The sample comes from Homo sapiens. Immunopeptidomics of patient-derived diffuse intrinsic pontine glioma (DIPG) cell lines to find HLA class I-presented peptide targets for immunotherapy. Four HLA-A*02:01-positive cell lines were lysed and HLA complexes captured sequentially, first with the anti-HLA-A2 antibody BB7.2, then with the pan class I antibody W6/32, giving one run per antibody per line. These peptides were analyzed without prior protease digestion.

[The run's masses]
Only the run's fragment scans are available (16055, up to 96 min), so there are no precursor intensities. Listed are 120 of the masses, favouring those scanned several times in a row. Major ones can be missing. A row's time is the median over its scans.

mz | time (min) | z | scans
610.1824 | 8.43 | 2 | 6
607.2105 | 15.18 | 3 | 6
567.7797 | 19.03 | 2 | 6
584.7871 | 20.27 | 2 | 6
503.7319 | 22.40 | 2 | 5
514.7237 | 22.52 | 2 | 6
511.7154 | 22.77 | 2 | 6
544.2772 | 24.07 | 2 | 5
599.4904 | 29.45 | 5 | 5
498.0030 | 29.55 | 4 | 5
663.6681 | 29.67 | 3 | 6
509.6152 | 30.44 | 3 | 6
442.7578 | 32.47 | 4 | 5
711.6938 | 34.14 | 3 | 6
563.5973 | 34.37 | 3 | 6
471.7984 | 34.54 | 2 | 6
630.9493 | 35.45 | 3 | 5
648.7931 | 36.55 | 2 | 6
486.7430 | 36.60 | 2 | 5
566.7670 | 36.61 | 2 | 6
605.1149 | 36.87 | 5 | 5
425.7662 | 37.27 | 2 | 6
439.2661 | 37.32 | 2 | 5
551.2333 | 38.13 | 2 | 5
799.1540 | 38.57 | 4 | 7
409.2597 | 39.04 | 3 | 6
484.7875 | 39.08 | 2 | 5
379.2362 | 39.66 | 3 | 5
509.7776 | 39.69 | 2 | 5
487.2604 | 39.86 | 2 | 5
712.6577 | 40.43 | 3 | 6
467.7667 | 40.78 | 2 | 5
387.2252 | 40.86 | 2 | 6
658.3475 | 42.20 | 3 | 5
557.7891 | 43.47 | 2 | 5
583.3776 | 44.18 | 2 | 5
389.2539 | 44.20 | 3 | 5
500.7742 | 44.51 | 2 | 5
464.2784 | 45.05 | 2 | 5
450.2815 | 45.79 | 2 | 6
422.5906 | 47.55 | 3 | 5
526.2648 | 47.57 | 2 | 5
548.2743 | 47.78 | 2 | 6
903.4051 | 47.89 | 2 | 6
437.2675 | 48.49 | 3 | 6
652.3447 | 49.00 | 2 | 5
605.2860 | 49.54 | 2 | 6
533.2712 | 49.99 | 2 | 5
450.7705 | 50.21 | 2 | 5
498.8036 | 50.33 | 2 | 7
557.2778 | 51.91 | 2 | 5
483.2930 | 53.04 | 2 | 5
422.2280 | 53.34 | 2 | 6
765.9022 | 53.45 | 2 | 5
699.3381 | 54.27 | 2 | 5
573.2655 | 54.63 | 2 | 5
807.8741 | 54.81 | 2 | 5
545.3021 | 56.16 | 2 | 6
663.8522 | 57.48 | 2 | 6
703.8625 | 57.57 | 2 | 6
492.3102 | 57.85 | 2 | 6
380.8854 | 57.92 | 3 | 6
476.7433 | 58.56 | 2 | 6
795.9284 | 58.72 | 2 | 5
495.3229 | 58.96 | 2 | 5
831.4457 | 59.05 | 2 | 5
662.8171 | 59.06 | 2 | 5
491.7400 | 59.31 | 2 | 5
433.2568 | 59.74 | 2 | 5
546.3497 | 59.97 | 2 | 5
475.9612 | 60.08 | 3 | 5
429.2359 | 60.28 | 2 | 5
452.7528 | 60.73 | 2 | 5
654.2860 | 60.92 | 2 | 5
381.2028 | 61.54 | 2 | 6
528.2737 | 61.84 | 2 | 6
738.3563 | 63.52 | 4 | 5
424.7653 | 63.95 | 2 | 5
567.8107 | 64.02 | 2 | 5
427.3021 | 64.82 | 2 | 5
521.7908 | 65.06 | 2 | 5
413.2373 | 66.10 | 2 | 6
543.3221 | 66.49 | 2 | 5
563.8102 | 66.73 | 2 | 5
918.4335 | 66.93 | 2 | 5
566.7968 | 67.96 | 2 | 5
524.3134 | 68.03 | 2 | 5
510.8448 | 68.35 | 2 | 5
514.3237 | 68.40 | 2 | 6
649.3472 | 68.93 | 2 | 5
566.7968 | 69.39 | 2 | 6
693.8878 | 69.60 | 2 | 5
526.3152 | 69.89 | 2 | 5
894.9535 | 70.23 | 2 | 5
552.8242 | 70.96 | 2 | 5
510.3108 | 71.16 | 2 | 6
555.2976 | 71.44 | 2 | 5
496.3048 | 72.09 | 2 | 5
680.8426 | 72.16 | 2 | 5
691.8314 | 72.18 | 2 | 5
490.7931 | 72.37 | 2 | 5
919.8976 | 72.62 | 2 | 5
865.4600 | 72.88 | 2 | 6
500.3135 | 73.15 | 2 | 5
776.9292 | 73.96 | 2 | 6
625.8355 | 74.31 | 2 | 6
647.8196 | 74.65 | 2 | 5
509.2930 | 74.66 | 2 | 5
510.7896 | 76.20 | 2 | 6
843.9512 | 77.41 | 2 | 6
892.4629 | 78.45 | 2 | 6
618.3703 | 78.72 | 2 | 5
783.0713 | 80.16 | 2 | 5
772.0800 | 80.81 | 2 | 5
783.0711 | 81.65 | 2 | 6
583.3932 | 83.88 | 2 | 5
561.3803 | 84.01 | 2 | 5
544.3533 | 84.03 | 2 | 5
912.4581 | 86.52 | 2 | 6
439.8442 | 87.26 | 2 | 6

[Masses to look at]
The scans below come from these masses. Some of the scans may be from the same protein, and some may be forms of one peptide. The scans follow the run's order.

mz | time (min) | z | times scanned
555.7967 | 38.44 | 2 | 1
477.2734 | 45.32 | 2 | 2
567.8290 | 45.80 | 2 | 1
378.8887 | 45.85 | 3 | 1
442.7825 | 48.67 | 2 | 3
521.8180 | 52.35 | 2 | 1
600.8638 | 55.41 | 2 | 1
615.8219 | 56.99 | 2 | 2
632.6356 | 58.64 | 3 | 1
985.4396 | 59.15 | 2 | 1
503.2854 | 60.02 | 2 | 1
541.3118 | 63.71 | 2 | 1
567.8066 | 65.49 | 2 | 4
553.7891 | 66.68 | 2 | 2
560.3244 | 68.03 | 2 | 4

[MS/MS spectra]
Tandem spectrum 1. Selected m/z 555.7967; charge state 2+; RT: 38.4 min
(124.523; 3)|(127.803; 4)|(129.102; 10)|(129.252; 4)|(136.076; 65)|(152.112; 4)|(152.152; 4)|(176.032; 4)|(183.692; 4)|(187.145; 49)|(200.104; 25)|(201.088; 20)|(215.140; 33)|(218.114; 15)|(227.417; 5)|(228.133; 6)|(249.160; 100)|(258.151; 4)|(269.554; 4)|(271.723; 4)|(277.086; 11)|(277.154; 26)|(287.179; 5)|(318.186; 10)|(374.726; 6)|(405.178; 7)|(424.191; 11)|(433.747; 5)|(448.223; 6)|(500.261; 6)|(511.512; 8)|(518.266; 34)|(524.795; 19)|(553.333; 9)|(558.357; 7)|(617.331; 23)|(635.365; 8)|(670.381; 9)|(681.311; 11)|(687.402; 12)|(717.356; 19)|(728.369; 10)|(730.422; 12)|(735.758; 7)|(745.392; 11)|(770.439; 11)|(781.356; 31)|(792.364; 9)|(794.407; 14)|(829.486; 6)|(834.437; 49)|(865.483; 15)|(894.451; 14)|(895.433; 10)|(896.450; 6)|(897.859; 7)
Matched peaks: y2 +QA 218.11, y5 +KIV 558.36, y6 +E 687.40, y7 +M(ox) 834.44, b2 +YI 277.15, b3 +M(ox) 424.19, b6 +EKI 794.41, y2-H2O 200.10, y2-NH3 201.09, y6-NH3 670.38, y7-CH4SO 770.44, b5-CH4SO 617.33, a2 249.16, int M(ox)EK 405.18, int IM(ox)EK 518.27, immonium Y 136.08
Peptide matches:
  YIM(ox)EKIVQA (99%)
Protein: Coiled-coil domain-containing protein 181 (CCDC181, Q5TID7)

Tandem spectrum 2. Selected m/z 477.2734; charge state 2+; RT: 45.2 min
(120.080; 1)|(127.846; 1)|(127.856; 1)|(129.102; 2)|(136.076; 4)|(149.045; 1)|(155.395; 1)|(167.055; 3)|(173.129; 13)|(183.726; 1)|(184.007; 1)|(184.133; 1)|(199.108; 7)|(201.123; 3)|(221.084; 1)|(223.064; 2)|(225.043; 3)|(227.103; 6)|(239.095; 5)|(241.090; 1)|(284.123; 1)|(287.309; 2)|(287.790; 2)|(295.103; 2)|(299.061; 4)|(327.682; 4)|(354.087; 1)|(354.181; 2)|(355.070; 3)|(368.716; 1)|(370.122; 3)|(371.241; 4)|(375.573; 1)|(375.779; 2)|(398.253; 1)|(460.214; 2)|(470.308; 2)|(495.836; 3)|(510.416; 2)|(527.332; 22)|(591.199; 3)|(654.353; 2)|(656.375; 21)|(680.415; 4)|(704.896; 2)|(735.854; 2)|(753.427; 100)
Matched peaks: y3 +PRV 371.24, y4 +V 470.31, y5 +G 527.33, y6 +E 656.38, y7 +P 753.43, b2 +SL 201.12, a2 173.13, int PE-CO 199.11, int PE 227.10, int PEG 284.12
Peptide matches:
  SLPEGVPRV (99%)
Protein: Protocadherin-17 (PCDH17, O14917)

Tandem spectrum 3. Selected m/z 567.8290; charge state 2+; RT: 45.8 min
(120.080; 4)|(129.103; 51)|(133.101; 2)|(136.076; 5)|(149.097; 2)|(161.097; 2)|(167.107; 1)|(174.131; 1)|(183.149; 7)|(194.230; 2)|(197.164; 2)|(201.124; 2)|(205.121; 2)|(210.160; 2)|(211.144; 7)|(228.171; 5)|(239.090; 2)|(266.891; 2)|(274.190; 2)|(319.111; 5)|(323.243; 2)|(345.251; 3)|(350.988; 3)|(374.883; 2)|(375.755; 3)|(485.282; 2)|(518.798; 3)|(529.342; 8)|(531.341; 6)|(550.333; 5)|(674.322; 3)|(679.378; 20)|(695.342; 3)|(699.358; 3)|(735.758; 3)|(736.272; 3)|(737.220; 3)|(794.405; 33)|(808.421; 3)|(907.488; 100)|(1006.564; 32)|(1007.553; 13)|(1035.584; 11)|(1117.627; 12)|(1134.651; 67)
Matched peaks: y2 +RV 274.19, y4 +IY 550.33, y5 +E 679.38, y6 +D 794.41, y7 +I 907.49, y8 +V 1006.56, b2 +KV 228.17, b2-H2O 210.16, b2-NH3 211.14, b3-H2O 323.24, precursor 1134.65, immonium Y 136.08
Peptide matches:
  KVIDEIYRV (99%)
Protein: F-box only protein 28 (FBXO28, Q9NVF7)

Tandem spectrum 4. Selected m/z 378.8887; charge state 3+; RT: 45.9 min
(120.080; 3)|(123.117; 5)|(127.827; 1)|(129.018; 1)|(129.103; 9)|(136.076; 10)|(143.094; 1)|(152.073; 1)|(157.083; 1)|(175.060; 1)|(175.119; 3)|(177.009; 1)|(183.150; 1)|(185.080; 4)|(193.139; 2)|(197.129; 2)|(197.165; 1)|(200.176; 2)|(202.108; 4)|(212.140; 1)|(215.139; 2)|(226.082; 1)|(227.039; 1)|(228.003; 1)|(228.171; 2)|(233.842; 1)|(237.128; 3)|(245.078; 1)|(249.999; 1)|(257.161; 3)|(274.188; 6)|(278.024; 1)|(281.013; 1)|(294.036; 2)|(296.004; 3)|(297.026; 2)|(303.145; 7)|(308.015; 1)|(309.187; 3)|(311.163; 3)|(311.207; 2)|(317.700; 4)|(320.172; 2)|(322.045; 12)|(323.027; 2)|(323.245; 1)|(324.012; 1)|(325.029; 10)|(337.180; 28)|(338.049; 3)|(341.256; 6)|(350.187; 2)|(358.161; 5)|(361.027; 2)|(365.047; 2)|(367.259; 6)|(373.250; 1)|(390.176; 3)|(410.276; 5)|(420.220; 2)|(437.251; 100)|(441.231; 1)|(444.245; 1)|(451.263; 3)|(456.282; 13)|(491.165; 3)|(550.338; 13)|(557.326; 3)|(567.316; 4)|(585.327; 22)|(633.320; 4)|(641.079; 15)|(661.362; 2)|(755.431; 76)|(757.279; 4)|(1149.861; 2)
The same neutral mass as scan 3, at another charge and at about the same time. Recurring here: that scan's b2, y2 and y4.
Matched peaks: y2 +RV 274.19, y3 +Y 437.25, y4 +I 550.34, b2 +KV 228.17, b3 +I 341.26, b4 +D 456.28, b5 +E 585.33, y2-NH3 257.16, y3-NH3 420.22, y5-H2O 661.36, b3-H2O 323.25, b5-H2O 567.32, a2 200.18, a5 557.33, int IDE 358.16, immonium Y 136.08
Peptide matches:
  KVIDEIYRV (99%)
Protein: F-box only protein 28 (FBXO28, Q9NVF7)

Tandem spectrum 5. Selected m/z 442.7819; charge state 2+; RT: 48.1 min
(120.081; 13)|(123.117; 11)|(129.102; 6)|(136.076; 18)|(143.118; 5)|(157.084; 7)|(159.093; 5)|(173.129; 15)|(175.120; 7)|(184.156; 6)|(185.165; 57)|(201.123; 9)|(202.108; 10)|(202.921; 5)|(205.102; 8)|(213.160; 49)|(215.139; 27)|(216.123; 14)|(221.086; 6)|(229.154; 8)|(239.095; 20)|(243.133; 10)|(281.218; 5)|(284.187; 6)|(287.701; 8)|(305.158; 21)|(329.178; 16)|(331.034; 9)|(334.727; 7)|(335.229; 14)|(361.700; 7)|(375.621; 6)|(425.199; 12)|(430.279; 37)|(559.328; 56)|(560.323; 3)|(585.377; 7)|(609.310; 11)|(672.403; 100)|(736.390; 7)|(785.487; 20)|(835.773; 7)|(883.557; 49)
Matched peaks: y1 +R 175.12, y4 +AAI 430.28, y5 +E 559.33, y6 +L 672.40, y7 +L 785.49, b2 +VL 213.16, a2 185.17, int LE-CO 215.14, int LE 243.13
Peptide matches:
  VLLEAAIR (95%)
Protein: Cytoplasmic aconitate hydratase (ACO1, P21399)

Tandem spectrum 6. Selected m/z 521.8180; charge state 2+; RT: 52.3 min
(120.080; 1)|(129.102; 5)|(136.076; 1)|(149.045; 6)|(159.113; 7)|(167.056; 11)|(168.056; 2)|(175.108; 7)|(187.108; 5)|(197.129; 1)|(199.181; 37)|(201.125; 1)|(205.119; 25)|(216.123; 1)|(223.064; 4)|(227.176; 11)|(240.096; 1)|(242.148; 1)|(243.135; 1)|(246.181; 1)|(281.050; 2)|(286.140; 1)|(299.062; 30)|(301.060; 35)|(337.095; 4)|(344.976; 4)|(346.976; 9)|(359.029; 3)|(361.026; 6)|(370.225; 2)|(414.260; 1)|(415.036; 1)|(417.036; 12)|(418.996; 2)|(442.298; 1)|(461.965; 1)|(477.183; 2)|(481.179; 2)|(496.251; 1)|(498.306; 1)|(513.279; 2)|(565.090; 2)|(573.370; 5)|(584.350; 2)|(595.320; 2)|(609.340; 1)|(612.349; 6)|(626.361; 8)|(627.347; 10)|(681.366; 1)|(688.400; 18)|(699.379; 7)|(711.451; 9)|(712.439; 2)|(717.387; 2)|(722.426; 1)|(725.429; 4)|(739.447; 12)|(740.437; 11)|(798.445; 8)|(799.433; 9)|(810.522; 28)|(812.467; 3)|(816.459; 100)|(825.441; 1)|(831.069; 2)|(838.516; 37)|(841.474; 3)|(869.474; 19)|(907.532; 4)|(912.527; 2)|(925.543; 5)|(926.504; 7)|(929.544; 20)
Matched peaks: y2 +SV 205.12, y5 +RLV 573.37, y6 +D 688.40, y7 +Q 816.46, y8 +L 929.54, b2 +LL 227.18, b5 +QDR 626.36, b6 +L 739.45, b6^2 370.23, b7 +V 838.52, b8 +S 925.54, y2-H2O 187.11, y7-H2O 798.45, y7-NH3 799.43, b5-NH3 609.34, b6-NH3 722.43, b8-H2O 907.53, a2 199.18, a6 711.45, a7 810.52, int LQ 242.15, int LQDR 513.28
Peptide matches:
  LLQDRLVSV (99%)
Protein: Pleckstrin homology domain-containing family A member 4 (PLEKHA4, Q9H4M7)

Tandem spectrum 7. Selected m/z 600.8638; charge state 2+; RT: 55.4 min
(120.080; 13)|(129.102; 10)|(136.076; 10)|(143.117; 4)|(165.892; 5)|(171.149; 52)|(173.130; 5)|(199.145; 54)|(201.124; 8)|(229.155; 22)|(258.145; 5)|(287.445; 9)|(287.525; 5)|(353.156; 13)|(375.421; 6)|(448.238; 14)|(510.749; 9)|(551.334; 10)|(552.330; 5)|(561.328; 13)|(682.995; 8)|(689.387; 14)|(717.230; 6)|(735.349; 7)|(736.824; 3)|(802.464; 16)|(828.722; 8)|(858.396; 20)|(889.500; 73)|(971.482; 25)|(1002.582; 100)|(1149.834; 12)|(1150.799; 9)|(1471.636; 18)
Matched peaks: y4 448.24, y5 +L 561.33, y6 +Q 689.39, y7 +L 802.46, y8 +S 889.50, y9 +I 1002.58, y10^2 +V 551.33, b2 +VV 199.15, y1-H2O 129.10, y2-H2O 258.15, a2 171.15, int IS-CO 173.13, int IS 201.12
Peptide matches:
  VVISLQLTAEK (99%)
Protein: Peroxiredoxin-6 (PRDX6, P30041)

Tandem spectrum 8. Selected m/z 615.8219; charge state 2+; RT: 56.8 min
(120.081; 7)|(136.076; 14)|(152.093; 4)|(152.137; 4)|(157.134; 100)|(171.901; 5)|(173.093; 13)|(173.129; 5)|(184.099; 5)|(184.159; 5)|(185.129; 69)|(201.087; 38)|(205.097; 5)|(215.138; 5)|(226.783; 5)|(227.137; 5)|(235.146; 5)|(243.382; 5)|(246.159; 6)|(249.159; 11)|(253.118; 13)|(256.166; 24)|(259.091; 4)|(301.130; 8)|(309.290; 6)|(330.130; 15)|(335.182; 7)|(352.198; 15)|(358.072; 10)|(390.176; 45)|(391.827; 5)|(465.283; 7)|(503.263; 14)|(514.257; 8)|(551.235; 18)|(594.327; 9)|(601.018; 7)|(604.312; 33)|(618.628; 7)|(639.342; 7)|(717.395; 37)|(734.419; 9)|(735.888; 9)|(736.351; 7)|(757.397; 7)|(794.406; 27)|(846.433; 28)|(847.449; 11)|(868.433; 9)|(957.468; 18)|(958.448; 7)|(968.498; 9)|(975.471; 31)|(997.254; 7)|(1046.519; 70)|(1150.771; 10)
Matched peaks: y2 +YA 253.12, y3 +H 390.18, y4 +L 503.26, y5 +T 604.31, y6 +I 717.40, y7 +E 846.43, y8 +E 975.47, y9 +A 1046.52, b2 +AL 185.13, b3 +A 256.17, b5 +EE 514.26, y8-H2O 957.47, a2 157.13, int AE-CO 173.09, int AE 201.09, int IT 215.14, int EE 259.09, int HY 301.13, int AEE 330.13, int TLH 352.20, int ITLH 465.28, immonium Y 136.08
Peptide matches:
  ALAEEITLHYA (99%)
Protein: Protein phosphatase 1 regulatory subunit 3F (PPP1R3F, Q6ZSY5)

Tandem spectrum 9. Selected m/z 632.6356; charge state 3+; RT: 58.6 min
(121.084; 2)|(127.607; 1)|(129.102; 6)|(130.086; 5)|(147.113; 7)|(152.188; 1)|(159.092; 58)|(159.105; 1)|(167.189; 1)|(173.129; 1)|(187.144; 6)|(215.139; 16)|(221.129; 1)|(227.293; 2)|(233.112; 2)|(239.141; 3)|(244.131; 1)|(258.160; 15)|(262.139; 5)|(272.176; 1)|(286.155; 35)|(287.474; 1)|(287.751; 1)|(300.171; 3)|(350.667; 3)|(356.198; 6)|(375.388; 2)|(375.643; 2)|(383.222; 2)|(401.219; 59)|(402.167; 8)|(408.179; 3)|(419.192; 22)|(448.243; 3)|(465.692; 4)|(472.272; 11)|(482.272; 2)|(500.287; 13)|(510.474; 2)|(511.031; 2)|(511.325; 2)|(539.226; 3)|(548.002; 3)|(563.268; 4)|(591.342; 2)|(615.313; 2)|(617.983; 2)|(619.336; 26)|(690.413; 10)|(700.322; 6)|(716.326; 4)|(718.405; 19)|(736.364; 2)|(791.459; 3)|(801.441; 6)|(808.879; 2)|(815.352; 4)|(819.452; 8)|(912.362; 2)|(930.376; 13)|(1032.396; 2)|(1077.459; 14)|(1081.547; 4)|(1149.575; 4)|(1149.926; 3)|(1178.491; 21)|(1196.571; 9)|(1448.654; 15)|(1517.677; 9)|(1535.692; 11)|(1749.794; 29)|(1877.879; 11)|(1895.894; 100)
Matched peaks: no ion series assigned
Peptide matches: no reliable match

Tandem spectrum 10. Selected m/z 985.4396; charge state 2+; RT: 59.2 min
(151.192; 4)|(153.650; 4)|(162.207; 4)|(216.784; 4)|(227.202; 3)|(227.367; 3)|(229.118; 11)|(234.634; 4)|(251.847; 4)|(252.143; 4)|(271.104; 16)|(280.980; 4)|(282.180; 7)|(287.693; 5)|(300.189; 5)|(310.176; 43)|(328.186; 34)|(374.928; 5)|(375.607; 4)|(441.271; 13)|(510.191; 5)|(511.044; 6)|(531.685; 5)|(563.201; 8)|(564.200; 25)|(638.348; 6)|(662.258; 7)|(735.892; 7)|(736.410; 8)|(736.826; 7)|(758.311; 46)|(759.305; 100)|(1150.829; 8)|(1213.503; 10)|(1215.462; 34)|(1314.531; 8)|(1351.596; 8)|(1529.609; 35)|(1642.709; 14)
Matched peaks: y2 +HD 271.10, y10 1215.46, y11 +V 1314.53, y13 +NT 1529.61, y14 +I 1642.71, b2 +(ac)-VS 229.12, b3 +V 328.19, b4 +I 441.27, b3-H2O 310.18, b6-H2O 638.35, a3 300.19
Peptide matches:
  (ac)-VSVINTVDTSHEDM(ox)IHD (90%)
Protein: Protein SEC13 homolog (SEC13, P55735)

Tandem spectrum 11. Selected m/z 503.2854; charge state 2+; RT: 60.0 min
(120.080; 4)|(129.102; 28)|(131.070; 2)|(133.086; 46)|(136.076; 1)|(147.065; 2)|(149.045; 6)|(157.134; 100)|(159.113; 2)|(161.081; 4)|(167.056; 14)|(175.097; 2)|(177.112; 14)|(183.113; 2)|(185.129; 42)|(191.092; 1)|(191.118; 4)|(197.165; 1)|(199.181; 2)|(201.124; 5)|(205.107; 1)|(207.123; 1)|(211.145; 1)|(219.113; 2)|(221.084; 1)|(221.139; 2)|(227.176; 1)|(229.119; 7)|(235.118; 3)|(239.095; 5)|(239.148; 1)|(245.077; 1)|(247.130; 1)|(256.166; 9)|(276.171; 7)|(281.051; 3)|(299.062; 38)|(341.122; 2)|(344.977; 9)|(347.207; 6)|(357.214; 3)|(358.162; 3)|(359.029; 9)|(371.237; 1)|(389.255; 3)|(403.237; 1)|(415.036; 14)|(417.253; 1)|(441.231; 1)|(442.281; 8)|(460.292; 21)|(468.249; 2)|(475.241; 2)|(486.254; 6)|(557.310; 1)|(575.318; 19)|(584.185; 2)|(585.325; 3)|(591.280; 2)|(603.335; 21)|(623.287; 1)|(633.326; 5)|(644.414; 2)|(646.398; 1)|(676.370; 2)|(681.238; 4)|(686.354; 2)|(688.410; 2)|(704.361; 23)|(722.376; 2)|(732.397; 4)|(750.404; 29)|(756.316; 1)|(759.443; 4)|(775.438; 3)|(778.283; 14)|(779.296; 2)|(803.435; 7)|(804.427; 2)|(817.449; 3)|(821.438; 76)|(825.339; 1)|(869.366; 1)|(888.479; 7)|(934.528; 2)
Matched peaks: y2 +EV 247.13, y4 +LD 475.24, y5 +K 603.34, y6 +F 750.40, y7 +A 821.44, y8 +L 934.53, b2 +AL 185.13, b3 +A 256.17, b4 +F 403.24, b6 +KL 644.41, b7 +D 759.44, b8 +E 888.48, y2-H2O 229.12, y5-H2O 585.33, y6-H2O 732.40, y7-H2O 803.44, a2 157.13, int AF-CO 191.12, int AF 219.11, int DE 245.08, int FK 276.17, int AFK 347.21, int KLD 357.21, int LDE 358.16, int FKL 389.26, int LAFK 460.29, int KLDE 486.25, immonium F 120.08
Peptide matches:
  ALAFKLDEV (99%)
Protein: Sodium/bile acid cotransporter 4 (SLC10A4, Q96EP9)

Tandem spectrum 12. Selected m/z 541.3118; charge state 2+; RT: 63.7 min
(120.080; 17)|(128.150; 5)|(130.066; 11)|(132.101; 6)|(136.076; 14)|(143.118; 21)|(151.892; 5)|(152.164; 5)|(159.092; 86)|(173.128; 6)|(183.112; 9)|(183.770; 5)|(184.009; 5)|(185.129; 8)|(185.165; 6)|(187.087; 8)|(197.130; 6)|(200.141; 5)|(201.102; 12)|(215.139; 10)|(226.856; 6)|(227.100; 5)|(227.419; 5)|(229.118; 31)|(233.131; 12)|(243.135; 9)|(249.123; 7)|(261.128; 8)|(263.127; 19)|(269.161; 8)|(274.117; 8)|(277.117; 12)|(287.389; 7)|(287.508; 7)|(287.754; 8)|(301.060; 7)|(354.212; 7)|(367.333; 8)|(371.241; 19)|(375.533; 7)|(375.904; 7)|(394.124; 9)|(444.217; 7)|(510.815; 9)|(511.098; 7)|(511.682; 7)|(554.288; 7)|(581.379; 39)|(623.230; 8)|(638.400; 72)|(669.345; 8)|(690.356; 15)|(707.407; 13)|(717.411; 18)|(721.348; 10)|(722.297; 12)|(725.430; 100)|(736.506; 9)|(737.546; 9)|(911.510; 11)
Matched peaks: y3 +PRV 371.24, y5 +PL 581.38, y6 +G 638.40, y7 +S 725.43, y8 +W 911.51, y3-NH3 354.21, a2 143.12, int WS 274.12, immonium W 159.09
Peptide matches:
  GLWSGPLPRV (99%)
Protein: Ribonucleases P/MRP protein subunit POP1 (POP1, Q99575)

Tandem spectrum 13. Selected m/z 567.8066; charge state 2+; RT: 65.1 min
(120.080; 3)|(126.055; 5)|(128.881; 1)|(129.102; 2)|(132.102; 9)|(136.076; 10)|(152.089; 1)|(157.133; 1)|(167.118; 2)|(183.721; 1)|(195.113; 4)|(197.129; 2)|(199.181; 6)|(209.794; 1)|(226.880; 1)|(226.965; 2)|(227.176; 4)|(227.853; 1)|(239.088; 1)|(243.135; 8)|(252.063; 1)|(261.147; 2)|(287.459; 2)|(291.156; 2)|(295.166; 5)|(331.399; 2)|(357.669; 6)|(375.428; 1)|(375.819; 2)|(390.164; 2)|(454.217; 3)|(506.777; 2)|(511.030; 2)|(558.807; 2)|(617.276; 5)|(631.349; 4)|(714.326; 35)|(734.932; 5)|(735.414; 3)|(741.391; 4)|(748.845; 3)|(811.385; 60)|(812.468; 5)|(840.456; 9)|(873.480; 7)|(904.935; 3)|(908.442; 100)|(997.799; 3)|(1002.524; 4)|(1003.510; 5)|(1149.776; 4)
Matched peaks: no ion series assigned
Peptide matches: no reliable match

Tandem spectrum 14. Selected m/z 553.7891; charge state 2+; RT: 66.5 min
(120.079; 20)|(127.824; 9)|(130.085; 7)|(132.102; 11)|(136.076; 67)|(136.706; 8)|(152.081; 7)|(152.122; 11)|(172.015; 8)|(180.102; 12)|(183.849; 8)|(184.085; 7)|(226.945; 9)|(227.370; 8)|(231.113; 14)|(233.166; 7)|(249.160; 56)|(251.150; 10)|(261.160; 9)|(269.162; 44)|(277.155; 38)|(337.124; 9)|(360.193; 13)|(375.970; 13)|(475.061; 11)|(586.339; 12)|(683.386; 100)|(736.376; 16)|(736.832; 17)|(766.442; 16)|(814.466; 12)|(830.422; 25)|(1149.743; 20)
Matched peaks: y1 +L 132.10, y2 +H 269.16, y5 +GFI 586.34, y6 +P 683.39, y7 +M(ox) 830.42, b2 +YL 277.16, y2-H2O 251.15, b3-CH4SO 360.19, a2 249.16, int FI-CO 233.17, int FI 261.16, immonium F 120.08, immonium Y 136.08
Peptide matches:
  YLM(ox)PGFIHL (99%)
Protein: Probable ATP-dependent RNA helicase DDX53 (DDX53, Q86TM3) (or a close relative)

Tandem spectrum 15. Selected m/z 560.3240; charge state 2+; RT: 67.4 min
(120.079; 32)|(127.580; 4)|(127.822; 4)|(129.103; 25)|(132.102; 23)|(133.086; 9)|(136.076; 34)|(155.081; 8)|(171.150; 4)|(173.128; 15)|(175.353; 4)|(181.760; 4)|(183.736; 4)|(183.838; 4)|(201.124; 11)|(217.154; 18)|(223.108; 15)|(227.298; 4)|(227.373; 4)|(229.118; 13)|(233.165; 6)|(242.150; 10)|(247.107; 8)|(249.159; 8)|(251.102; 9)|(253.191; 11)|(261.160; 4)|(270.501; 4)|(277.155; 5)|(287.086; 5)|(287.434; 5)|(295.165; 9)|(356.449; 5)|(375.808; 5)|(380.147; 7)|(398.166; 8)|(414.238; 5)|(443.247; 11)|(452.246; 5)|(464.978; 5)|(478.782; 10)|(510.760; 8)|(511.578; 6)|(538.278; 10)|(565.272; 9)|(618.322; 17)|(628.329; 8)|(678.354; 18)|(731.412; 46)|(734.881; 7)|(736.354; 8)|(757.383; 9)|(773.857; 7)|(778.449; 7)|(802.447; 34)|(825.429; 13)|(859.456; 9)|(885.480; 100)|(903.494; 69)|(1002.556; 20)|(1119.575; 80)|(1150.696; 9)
Matched peaks: y2 +VV 217.15, b4 414.24, b6 +FG 618.32, b7 +L 731.41, b8 +A 802.45, b9 +T 903.49, b9^2 452.25, b10 +V 1002.56, b9-H2O 885.48, b9-H2O^2 443.25, int TV-CO 173.13, int TV 201.12, int GLA 242.15, immonium F 120.08
Peptide matches:
  KLGDFGLATVV (99%)
Protein: Serine/threonine-protein kinase DCLK2 (DCLK2, Q8N568)

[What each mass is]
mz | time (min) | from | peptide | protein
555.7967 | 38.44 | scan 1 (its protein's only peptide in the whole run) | YIM(ox)EKIVQA | CCDC181 (rests on one peptide)
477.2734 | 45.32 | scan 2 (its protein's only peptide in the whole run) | SLPEGVPRV | PCDH17 (rests on one peptide)
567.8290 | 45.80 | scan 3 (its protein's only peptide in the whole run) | KVIDEIYRV | FBXO28 (rests on one peptide)
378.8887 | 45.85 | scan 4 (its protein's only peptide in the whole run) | KVIDEIYRV | FBXO28 (rests on one peptide)
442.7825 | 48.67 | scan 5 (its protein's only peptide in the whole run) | VLLEAAIR | ACO1 (rests on one peptide)
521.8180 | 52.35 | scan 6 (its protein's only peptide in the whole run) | LLQDRLVSV | PLEKHA4 (rests on one peptide)
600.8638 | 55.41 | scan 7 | VVISLQLTAEK | PRDX6
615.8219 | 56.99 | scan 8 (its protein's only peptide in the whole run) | ALAEEITLHYA | PPP1R3F (rests on one peptide)
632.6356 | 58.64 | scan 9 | unlabelled | -
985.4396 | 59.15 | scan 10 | (ac)-VSVINTVDTSHEDM(ox)IHD | SEC13
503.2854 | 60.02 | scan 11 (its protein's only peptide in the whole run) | ALAFKLDEV | SLC10A4 (rests on one peptide)
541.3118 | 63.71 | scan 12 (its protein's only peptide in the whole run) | GLWSGPLPRV | POP1 (rests on one peptide)
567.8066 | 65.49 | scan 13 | unlabelled | -
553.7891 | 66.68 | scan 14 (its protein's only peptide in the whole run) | YLM(ox)PGFIHL | DDX53 (or a close relative) (rests on one peptide)
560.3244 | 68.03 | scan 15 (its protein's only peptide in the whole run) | KLGDFGLATVV | DCLK2 (rests on one peptide)